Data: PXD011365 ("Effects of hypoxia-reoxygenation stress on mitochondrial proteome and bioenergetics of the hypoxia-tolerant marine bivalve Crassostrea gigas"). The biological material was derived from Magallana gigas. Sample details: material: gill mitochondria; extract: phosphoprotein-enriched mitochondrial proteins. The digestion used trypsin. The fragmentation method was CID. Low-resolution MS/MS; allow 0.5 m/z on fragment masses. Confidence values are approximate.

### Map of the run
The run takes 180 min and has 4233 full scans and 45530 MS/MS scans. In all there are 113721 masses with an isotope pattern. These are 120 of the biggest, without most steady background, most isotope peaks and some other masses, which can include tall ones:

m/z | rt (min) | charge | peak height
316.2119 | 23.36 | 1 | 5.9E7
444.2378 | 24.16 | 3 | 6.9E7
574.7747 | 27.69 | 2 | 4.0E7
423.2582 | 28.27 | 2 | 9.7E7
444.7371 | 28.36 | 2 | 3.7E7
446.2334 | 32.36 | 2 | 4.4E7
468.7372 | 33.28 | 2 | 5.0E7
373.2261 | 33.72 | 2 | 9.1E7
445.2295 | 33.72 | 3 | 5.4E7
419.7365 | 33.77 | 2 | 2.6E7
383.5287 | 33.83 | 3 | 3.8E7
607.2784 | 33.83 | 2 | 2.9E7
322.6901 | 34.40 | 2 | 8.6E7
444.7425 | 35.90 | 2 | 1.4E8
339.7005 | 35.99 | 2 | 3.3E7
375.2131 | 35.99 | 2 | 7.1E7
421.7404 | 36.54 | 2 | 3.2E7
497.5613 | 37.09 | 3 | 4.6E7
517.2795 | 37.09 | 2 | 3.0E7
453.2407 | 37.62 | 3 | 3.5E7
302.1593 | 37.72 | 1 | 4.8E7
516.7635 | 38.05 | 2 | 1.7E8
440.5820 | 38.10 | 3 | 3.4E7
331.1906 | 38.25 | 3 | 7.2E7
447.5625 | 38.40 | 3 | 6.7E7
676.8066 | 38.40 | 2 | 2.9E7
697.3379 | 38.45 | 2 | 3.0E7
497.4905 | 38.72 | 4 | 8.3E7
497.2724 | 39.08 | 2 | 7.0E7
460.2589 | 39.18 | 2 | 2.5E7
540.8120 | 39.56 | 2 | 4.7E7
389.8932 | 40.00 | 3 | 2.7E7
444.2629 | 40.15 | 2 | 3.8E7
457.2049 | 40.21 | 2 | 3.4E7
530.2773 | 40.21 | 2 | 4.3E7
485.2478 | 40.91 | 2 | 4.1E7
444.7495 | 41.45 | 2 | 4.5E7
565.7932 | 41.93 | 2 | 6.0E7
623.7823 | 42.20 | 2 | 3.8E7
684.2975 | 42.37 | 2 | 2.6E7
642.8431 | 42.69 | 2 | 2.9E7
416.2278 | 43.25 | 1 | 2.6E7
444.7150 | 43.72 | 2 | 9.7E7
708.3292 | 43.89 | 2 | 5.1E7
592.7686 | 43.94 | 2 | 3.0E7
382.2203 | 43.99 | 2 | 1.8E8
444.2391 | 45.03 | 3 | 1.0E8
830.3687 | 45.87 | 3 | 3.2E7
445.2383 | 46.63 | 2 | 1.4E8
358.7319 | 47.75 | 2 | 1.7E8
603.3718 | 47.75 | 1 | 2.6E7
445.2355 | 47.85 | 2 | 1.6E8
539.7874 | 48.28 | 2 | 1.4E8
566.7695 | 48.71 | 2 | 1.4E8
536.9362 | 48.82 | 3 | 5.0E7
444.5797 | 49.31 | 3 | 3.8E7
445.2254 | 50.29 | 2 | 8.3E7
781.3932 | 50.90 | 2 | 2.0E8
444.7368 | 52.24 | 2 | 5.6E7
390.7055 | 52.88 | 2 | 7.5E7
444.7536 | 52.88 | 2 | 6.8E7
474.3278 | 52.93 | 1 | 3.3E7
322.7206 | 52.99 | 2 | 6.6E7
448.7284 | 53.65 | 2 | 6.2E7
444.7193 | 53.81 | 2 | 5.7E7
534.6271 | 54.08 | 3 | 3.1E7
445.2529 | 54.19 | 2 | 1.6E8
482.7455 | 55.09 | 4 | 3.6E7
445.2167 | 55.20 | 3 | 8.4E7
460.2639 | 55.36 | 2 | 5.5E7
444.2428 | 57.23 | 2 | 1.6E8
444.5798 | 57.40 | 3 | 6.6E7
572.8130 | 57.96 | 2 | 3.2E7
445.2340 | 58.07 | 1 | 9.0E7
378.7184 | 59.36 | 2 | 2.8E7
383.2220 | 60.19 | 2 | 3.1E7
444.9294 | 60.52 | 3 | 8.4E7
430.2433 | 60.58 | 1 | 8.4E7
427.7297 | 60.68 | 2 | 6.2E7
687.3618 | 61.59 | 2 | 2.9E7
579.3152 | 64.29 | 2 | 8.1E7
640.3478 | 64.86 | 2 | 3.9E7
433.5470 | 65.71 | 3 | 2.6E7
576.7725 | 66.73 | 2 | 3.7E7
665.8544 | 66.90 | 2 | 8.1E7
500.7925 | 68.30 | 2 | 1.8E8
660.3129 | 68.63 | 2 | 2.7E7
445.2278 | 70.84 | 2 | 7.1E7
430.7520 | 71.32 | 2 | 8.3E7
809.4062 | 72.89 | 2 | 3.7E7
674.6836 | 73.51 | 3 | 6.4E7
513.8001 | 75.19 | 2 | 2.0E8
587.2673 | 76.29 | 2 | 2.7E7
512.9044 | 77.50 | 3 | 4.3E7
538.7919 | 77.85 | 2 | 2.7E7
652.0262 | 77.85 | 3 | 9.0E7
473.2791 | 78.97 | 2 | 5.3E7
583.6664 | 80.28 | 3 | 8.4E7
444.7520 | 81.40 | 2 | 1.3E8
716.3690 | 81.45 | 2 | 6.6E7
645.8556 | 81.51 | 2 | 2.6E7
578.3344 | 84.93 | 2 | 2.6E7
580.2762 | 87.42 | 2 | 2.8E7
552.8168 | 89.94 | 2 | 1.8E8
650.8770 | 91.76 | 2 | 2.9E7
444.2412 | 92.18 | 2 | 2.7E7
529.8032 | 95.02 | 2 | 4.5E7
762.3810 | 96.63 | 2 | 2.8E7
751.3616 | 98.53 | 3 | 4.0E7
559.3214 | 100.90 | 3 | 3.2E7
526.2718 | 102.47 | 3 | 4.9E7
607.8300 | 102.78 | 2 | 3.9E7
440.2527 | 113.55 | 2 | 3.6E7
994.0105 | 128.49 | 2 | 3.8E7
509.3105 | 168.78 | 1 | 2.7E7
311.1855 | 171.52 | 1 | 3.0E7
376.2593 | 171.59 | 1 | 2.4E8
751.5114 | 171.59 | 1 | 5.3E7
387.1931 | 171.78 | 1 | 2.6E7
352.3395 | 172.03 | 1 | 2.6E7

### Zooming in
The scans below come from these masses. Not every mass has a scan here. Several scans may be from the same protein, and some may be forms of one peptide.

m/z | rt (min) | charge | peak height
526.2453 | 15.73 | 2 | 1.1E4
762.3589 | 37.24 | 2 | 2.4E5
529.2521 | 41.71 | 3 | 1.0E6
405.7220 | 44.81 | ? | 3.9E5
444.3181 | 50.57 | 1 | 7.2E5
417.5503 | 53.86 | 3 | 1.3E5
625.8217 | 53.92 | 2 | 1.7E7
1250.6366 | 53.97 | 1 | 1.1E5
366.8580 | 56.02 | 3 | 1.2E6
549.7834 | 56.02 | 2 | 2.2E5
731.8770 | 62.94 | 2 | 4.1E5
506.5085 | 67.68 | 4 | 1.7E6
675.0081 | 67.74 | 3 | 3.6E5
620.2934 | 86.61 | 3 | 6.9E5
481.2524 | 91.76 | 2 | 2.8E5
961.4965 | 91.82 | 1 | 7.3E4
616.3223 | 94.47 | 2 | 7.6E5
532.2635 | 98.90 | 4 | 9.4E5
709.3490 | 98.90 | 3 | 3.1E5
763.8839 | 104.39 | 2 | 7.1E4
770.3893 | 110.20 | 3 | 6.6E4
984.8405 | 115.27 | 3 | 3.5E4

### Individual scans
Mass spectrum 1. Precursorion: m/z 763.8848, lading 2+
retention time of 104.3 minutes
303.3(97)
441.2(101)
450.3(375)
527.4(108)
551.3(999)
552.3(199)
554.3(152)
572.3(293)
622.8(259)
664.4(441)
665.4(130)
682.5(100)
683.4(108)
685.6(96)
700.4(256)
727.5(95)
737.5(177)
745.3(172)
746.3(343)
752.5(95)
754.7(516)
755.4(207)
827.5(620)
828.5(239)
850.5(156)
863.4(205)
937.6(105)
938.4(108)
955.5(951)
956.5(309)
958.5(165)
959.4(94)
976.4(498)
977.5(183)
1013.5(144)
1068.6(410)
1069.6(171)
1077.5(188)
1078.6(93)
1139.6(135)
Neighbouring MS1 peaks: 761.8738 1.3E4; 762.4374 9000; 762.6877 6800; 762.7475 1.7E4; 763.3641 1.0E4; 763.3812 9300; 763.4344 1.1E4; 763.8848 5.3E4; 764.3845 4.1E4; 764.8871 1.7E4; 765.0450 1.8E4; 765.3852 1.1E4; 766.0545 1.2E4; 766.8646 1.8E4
Peak annotations: 303.3 [y2 +QR], 450.3 [y3 +F], 551.3 [y4 +T], 664.4 [y5 +L], 827.5 [y6 +Y], 955.5 [y7 +Q], 1068.6 [y8 +I], 1139.6 [y9 +A], 572.3 [b6], 700.4 [b7 +Q], 863.4 [b8 +Y], 976.4 [b9 +L], 1077.5 [b10 +T], 441.2 [b5-H2O], 554.3 [b6-H2O], 958.5 [b9-H2O], 754.7 [p-H2O++], 552.3 [y4 M+1], 665.4 [y5 M+1], 828.5 [y6 M+1], 956.5 [y7 M+1], 959.4 [b9-H2O M+1], 977.5 [b9 M+1], 1069.6 [y8 M+1], 1078.6 [b10 M+1]
Best candidate: SGQDAIQYLTFQR
Match confidence: confident
Source protein: Transmembrane protein 63B (CGI_10019444, K1R6C7, Magallana gigas)

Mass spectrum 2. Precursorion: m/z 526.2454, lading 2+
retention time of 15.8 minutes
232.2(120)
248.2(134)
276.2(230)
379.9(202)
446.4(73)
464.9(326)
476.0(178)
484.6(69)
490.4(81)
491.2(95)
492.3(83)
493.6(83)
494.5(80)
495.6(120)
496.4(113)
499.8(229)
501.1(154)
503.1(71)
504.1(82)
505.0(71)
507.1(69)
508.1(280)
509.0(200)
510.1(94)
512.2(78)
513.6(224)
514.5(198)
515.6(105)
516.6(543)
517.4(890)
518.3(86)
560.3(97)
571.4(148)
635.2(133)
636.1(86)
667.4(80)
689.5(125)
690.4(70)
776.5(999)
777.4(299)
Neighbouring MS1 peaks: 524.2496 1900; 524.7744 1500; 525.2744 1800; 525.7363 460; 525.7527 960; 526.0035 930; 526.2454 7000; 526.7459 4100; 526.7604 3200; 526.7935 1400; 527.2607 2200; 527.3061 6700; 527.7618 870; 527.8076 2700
Peak annotations: 232.2 [y2 +GR], 446.4 [y4 +TI], 560.3 [y5 +N], 689.5 [y6 +E], 776.5 [y7 +S], 476.0 [y8++ +C[Propionamide]], 276.2 [b2 +TC[Propionamide]], 248.2 [a2], 517.4 [p-H2O++], 777.4 [y7 M+1]
Best candidate: TC[Propionamide]SENTIGR
Match confidence: fairly confident
Source protein: Heat shock protein HSP 90-alpha 1 (CGI_10017621, K1PNQ5, Magallana gigas)

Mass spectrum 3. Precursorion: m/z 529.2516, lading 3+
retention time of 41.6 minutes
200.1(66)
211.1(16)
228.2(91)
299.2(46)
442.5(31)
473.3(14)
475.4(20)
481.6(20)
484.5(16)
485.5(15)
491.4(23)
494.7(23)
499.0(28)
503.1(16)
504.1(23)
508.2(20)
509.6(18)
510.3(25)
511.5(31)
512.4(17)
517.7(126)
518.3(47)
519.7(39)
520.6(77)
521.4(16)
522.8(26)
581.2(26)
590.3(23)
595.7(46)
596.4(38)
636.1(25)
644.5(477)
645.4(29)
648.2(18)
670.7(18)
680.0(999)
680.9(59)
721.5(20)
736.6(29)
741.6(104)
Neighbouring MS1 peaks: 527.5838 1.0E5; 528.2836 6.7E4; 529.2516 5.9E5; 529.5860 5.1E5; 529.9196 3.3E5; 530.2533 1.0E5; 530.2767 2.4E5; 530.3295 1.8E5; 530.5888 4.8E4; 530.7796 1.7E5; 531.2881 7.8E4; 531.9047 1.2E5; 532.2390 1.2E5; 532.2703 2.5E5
Peak annotations: 510.3 [y4], 581.2 [y5 +A], 595.7 [y10++], 644.5 [y11++ +P], 680.0 [y12++ +A], 736.6 [y13++ +L], 228.2 [b2 +NL], 299.2 [b3 +A], 200.1 [a2]
Best candidate: NLAPHWQSAASEM[Oxidation]K
Match confidence: fairly confident
Source protein: protein disulfide-isomerase (A0A8W8MXV3, Magallana gigas)

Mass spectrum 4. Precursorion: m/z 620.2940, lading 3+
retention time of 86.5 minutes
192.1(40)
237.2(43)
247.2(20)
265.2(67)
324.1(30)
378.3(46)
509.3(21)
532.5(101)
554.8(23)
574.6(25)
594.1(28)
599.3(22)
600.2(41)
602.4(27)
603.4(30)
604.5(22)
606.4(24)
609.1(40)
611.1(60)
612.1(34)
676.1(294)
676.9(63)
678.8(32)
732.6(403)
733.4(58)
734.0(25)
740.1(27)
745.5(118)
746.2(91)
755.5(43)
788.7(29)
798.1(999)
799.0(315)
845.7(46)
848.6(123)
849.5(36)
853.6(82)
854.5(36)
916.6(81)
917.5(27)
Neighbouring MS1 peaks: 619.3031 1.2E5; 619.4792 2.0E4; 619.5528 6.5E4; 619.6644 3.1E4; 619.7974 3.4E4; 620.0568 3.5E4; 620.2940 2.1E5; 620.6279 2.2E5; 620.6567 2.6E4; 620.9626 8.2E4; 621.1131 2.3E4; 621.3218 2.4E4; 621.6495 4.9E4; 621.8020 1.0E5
Peak annotations: 676.1 [y11++], 732.6 [y12++ +L], 798.1 [y13++ +M], 532.5 [y13+++], 848.6 [y14++ +T], 265.2 [b2 +YT], 509.3 [b4 +ML], 247.2 [b2-H2O], 237.2 [a2]
Best candidate: YTMLDSSNIEEC[Carbamidomethyl]IKR
Match confidence: fairly confident
Source protein: EF-hand domain-containing protein (A0A8W8LHR0, Magallana gigas)

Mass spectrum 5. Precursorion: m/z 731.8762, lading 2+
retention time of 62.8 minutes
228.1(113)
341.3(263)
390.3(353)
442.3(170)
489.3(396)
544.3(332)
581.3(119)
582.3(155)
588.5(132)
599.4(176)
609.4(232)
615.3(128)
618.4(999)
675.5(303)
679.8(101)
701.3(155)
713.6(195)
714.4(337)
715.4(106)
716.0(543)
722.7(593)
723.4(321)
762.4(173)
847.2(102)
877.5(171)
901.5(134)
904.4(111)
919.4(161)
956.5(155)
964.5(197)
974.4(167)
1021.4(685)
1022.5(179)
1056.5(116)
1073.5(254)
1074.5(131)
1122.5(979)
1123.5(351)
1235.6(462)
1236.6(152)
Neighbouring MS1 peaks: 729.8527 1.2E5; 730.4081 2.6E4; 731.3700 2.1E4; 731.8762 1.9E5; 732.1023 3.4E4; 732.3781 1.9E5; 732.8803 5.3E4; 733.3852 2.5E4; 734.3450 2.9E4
Peak annotations: 588.5 [y5], 675.5 [y6 +S], 762.4 [y7 +S], 1021.4 [y9 +VC[Carbamidomethyl]], 1122.5 [y10 +T], 341.3 [b3 +RSP], 442.3 [b4 +T], 701.3 [b6 +VC[Carbamidomethyl]], 904.4 [y8-H2O], 722.7 [p-H2O++], 1022.5 [y9 M+1], 1123.5 [y10 M+1]
Best candidate: RSPTVC[Carbamidomethyl]SSKTPSR
Match confidence: fairly confident
Source protein: Homeobox domain-containing protein (A0A8W8NAJ6, Magallana gigas)

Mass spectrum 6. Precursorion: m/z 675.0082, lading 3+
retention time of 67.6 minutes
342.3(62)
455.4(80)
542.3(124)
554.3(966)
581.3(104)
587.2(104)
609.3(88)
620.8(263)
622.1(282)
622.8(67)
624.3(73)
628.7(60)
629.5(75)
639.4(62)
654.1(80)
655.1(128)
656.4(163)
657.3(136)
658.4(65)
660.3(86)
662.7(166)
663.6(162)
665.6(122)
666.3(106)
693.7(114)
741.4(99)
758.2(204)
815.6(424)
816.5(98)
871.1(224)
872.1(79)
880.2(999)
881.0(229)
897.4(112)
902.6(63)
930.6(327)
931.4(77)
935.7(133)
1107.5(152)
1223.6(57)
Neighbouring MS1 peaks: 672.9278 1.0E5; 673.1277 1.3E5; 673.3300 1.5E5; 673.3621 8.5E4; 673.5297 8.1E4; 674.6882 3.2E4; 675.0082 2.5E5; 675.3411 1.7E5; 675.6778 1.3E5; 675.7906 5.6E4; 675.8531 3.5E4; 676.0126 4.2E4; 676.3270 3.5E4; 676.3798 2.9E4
Peak annotations: 628.7 [y10++], 693.7 [y11++ +E], 758.2 [y12++ +E], 815.6 [y13++ +D], 880.2 [y14++ +E], 587.2 [y14+++], 930.6 [y15++ +T], 1223.6 [b10], 871.1 [y14-H2O++]
Best candidate: YTEDEELNKTKPIWTR
Match confidence: fairly confident
Source protein: Heat shock protein HSP 90-alpha 1 (CGI_10017621, K1PNQ5, Magallana gigas)

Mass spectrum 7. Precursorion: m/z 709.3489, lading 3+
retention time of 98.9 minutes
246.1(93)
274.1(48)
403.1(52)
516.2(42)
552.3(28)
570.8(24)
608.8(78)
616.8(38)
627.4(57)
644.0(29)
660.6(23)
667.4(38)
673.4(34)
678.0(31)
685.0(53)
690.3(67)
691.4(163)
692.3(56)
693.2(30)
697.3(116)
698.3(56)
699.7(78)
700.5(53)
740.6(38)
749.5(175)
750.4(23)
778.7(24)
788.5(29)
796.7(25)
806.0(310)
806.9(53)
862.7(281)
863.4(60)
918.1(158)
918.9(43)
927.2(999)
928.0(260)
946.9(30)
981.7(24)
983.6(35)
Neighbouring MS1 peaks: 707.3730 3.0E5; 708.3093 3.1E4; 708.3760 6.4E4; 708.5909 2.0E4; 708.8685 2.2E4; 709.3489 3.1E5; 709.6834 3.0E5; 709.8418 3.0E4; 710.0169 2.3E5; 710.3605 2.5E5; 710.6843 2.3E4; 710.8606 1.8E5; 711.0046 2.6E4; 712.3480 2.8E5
Peak annotations: 552.3 [y4], 667.4 [y5 +D], 570.8 [y9++], 627.4 [y10++ +L], 685.0 [y11++ +D], 749.5 [y12++ +E], 806.0 [y13++ +I], 862.7 [y14++ +L], 927.2 [y15++ +E], 983.6 [y16++ +I], 274.1 [b2 +C[Carbamidomethyl]I], 403.1 [b3 +E], 516.2 [b4 +L], 608.8 [b10++], 246.1 [a2]
Best candidate: C[Carbamidomethyl]IELIEDLTEDKDNYKK
Match confidence: confident
Source protein: Heat shock protein HSP 90-alpha 1 (CGI_10017621, K1PNQ5, Magallana gigas)

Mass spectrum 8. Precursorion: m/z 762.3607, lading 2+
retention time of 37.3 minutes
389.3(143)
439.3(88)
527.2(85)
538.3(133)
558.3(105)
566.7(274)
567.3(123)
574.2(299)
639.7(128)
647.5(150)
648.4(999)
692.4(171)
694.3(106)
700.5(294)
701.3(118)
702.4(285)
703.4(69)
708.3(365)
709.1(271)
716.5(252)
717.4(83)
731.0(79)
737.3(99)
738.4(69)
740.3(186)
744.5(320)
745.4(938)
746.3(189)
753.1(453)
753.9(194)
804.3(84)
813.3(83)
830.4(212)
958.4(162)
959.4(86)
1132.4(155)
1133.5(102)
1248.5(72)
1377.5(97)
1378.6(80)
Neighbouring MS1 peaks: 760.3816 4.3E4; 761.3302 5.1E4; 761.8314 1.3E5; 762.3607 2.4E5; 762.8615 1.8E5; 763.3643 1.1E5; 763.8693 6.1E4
Peak annotations: no ion series assigned
Best candidate: no confident match

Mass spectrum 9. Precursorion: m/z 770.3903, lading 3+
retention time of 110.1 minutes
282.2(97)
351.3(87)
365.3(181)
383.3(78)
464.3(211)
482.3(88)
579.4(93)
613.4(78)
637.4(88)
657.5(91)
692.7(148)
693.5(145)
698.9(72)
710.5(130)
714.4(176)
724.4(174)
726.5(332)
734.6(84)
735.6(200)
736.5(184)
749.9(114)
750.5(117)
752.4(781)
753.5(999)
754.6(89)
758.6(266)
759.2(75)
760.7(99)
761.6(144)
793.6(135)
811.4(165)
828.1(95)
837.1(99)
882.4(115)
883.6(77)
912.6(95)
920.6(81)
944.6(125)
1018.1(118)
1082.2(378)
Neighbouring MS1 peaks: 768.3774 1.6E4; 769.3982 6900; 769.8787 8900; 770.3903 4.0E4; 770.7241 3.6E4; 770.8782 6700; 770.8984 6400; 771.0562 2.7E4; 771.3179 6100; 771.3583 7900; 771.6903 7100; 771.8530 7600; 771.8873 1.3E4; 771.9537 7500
Peak annotations: 637.4 [y5], 724.4 [y6 +S], 811.4 [y7 +S], 882.4 [y8 +A], 920.6 [y16++], 464.3 [b8++], 714.4 [b12++], 749.9 [b13++ +A], 793.6 [b14++ +S], 837.1 [b15++ +S], 944.6 [b17++ +SQ], 1018.1 [b18++ +F], 1082.2 [b19++ +Q], 828.1 [b15-H2O++]
Best candidate: LENLIDKTEELEASSSQFQK
Match confidence: confident
Source protein: Vesicle-associated membrane protein 7 (A0A8W8ILU4, Magallana gigas)

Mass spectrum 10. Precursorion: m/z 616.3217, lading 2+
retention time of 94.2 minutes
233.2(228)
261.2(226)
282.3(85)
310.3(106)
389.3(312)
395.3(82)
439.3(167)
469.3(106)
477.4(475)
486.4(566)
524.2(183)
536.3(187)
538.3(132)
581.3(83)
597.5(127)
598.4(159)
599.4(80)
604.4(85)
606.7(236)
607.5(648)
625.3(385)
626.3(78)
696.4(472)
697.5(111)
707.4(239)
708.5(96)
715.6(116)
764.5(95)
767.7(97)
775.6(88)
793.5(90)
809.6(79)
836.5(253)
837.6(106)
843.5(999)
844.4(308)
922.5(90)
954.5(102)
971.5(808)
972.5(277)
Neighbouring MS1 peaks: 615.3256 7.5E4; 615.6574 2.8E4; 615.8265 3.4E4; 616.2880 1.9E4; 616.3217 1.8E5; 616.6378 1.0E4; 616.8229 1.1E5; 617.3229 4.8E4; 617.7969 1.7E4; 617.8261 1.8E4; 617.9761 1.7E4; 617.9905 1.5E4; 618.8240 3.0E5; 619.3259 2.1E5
Peak annotations: 310.3 [y2 +YK], 439.3 [y3 +E], 538.3 [y4 +V], 625.3 [y5 +S], 696.4 [y6 +A], 843.5 [y7 +F], 971.5 [y8 +Q], 486.4 [y8++], 261.2 [b2 +FL], 389.3 [b3 +Q], 536.3 [b4 +F], 793.5 [b7 +ASV], 922.5 [b8 +E], 954.5 [y8-NH3], 477.4 [y8-H2O++], 233.2 [a2], 607.5 [p-H2O++], 626.3 [y5 M+1], 697.5 [y6 M+1], 844.4 [y7 M+1], 972.5 [y8 M+1]
Best candidate: FLQFASVEYK
Match confidence: confident
Source protein: EF-hand domain-containing protein (A0A8W8LHR0, Magallana gigas)

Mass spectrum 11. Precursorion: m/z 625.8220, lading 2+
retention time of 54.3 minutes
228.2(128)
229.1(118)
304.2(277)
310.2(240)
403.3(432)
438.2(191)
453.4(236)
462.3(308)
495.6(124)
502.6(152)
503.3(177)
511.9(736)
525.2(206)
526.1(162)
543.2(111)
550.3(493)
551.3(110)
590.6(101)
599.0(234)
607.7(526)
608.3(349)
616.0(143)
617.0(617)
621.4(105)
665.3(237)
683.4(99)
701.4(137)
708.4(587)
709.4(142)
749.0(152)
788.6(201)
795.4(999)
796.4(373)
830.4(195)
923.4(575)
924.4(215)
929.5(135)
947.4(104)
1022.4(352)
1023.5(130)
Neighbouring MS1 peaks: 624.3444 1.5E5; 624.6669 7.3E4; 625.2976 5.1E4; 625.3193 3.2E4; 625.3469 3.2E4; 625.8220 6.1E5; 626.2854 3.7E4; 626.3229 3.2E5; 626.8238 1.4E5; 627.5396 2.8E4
Peak annotations: 304.2 [y2 +ER], 403.3 [y3 +V], 550.3 [y4 +F], 621.4 [y5 +A], 708.4 [y6 +S], 795.4 [y7 +S], 923.4 [y8 +Q], 462.3 [y8++], 1022.4 [y9 +V], 511.9 [y9++], 229.1 [b2 +EV], 543.2 [b5 +VQS], 701.4 [b7 +SA], 947.4 [b9 +FV], 453.4 [y8-H2O++], 310.2 [b3-H2O], 438.2 [b4-H2O], 525.2 [b5-H2O], 683.4 [b7-H2O], 830.4 [b8-H2O], 929.5 [b9-H2O], 617.0 [p-H2O++], 551.3 [y4 M+1], 709.4 [y6 M+1], 796.4 [y7 M+1], 924.4 [y8 M+1], 1023.5 [y9 M+1]
Best candidate: EVVQSSAFVER
Match confidence: confident
Source protein: Heat shock protein HSP 90-alpha 1 (CGI_10017621, K1PNQ5, Magallana gigas)

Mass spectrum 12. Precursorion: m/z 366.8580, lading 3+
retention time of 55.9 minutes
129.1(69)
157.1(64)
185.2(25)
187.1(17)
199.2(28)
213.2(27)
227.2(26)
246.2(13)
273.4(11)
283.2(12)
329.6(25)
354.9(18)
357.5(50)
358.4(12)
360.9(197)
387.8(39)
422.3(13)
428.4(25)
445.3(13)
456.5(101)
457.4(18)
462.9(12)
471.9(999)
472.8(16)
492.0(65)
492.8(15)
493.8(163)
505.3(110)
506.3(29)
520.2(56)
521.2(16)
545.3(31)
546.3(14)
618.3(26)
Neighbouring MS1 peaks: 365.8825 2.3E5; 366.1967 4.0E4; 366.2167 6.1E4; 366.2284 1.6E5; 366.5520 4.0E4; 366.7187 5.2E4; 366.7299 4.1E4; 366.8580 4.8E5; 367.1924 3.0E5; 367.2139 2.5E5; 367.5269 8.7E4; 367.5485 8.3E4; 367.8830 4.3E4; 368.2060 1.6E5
Peak annotations: 428.4 [y6++], 471.9 [y7++ +S], 157.1 [b2 +GV], 520.2 [b5 +SFE], 360.9 [p-H2O+++], 521.2 [b5 M+1]
Best candidate: GVSFEEFRK
Match confidence: fairly confident
Source protein: EF-hand domain-containing protein (A0A8W8LHR0, Magallana gigas)

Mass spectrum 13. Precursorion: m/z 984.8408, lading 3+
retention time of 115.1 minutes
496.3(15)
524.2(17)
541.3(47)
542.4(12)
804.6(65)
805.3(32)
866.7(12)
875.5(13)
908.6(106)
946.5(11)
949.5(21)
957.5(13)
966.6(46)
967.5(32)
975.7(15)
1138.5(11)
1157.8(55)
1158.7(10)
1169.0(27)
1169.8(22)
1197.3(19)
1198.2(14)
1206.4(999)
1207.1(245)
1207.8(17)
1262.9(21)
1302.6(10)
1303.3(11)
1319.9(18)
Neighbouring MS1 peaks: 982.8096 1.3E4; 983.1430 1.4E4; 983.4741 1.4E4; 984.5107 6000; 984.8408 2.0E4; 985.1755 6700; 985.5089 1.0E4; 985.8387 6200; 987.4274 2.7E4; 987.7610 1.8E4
Peak annotations: 908.6 [y7], 1157.8 [y20++], 1206.4 [y21++ +P], 1262.9 [y22++ +L], 541.3 [b5], 542.4 [b5 M+1]
Best candidate: LAENLPPPEVVQIVSQDTIKTNC[Carbamidomethyl]EEK with an M+1 precursor
Match confidence: tentative
Source protein: protein disulfide-isomerase (A0A8W8MXV3, Magallana gigas), if the peptide is right

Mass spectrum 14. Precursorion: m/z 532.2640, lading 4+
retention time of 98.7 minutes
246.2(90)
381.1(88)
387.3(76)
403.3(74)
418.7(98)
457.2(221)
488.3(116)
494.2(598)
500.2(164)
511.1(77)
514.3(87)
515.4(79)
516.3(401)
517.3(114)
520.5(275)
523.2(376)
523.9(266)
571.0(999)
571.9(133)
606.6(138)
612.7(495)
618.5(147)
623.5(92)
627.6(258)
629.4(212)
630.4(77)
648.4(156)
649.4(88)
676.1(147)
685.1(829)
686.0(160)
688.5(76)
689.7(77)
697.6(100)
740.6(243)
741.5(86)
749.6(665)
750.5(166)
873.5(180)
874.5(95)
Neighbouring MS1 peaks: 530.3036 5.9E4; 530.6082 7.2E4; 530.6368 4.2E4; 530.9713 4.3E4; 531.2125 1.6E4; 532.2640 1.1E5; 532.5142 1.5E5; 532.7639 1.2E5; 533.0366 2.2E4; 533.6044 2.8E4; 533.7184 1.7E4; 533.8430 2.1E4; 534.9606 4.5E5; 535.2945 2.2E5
Same neutral mass as scan 7, in a different charge state and at about the same time. Recurring here: scan 7's b3, b4, y9++, y10++, y11++ and y12++.
Peak annotations: 520.5 [y8++], 571.0 [y9++ +T], 381.1 [y9+++], 627.6 [y10++ +L], 418.7 [y10+++], 685.1 [y11++ +D], 457.2 [y11+++], 749.6 [y12++ +E], 500.2 [y12+++], 403.3 [b3 +C[Carbamidomethyl]IE], 516.3 [b4 +L], 629.4 [b5 +I], 873.5 [b7 +ED], 494.2 [b8++ +L], 246.2 [a2], 488.3 [a4], 618.5 [y15+++ or y10-H2O++], 517.3 [b4 M+1], 630.4 [b5 M+1], 874.5 [b7 M+1]
Best candidate: C[Carbamidomethyl]IELIEDLTEDKDNYKK
Match confidence: confident
Source protein: Heat shock protein HSP 90-alpha 1 (CGI_10017621, K1PNQ5, Magallana gigas)

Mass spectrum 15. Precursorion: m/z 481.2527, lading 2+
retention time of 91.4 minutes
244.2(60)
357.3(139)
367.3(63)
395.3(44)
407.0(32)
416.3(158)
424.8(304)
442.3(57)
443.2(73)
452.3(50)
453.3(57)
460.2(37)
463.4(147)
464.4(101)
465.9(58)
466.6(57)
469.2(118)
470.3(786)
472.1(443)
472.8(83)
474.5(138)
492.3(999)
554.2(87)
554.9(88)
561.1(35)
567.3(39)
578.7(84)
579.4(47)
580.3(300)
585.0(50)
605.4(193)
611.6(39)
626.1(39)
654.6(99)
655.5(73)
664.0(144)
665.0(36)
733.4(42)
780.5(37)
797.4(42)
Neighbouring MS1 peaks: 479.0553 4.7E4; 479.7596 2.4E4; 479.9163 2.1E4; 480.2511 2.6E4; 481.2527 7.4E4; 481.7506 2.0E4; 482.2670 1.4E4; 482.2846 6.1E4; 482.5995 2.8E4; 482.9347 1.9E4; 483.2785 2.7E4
Peak annotations: 395.3 [y3 +TFK], 492.3 [y4 +P], 605.4 [y5 +I], 733.4 [y6 +Q], 367.3 [y6++], 424.8 [y7++ +D], 357.3 [b3 +[Acetyl]-ADQ], 470.3 [b4 +I], 567.3 [b5 +P], 452.3 [b4-H2O], 453.3 [b4-NH3], 797.4 [b7-H2O], 442.3 [a4], 472.1 [p-H2O++]
Best candidate: [Acetyl]-ADQIPTFK
Match confidence: confident
Source protein: GTP-binding nuclear protein (CGI_10020105, K1R5V4, Magallana gigas)

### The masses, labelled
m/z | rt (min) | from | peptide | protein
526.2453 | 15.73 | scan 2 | TC[Propionamide]SENTIGR | Heat shock protein HSP 90-alpha 1 (K1PNQ5)
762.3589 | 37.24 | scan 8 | unlabelled | -
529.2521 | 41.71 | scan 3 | NLAPHWQSAASEM[Oxidation]K | protein disulfide-isomerase (A0A8W8MXV3)
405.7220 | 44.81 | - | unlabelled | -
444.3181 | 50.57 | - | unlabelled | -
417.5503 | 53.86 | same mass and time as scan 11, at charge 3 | EVVQSSAFVER | Heat shock protein HSP 90-alpha 1 (K1PNQ5)
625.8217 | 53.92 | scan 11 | EVVQSSAFVER | Heat shock protein HSP 90-alpha 1 (K1PNQ5)
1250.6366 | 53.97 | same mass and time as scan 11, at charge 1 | EVVQSSAFVER | Heat shock protein HSP 90-alpha 1 (K1PNQ5)
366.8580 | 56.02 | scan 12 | GVSFEEFRK | EF-hand domain-containing protein (A0A8W8LHR0)
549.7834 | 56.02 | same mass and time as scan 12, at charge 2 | GVSFEEFRK | EF-hand domain-containing protein (A0A8W8LHR0)
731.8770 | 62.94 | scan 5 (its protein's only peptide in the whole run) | RSPTVC[Carbamidomethyl]SSKTPSR | Homeobox domain-containing protein (A0A8W8NAJ6) (rests on one peptide)
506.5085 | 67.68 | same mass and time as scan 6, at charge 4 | YTEDEELNKTKPIWTR | Heat shock protein HSP 90-alpha 1 (K1PNQ5)
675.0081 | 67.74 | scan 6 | YTEDEELNKTKPIWTR | Heat shock protein HSP 90-alpha 1 (K1PNQ5)
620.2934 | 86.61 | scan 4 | YTMLDSSNIEEC[Carbamidomethyl]IKR | EF-hand domain-containing protein (A0A8W8LHR0)
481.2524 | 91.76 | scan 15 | [Acetyl]-ADQIPTFK | GTP-binding nuclear protein (K1R5V4)
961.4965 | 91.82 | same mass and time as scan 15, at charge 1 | [Acetyl]-ADQIPTFK | GTP-binding nuclear protein (K1R5V4)
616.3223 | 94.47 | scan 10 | FLQFASVEYK | EF-hand domain-containing protein (A0A8W8LHR0)
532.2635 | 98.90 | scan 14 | C[Carbamidomethyl]IELIEDLTEDKDNYKK | Heat shock protein HSP 90-alpha 1 (K1PNQ5)
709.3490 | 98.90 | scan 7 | C[Carbamidomethyl]IELIEDLTEDKDNYKK | Heat shock protein HSP 90-alpha 1 (K1PNQ5)
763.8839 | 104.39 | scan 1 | SGQDAIQYLTFQR | Transmembrane protein 63B (K1R6C7)
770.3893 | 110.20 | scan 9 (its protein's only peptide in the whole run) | LENLIDKTEELEASSSQFQK | Vesicle-associated membrane protein 7 (A0A8W8ILU4) (rests on one peptide)
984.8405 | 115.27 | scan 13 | LAENLPPPEVVQIVSQDTIKTNC[Carbamidomethyl]EEK with an M+1 precursor (uncertain) | protein disulfide-isomerase (A0A8W8MXV3), if the peptide is right

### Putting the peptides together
- Scans 2, 6, 7, 11 and 14: 4 peptides of Heat shock protein HSP 90-alpha 1 (CGI_10017621, K1PNQ5, Magallana gigas). These scans cover residues 169-177, 275-290, 411-427 and 491-501 of its 722 residues.
- Scans 4, 10 and 12: 3 peptides of EF-hand domain-containing protein (A0A8W8LHR0, Magallana gigas). These scans cover residues 88-97, 284-298 and 308-316 of its 421 residues.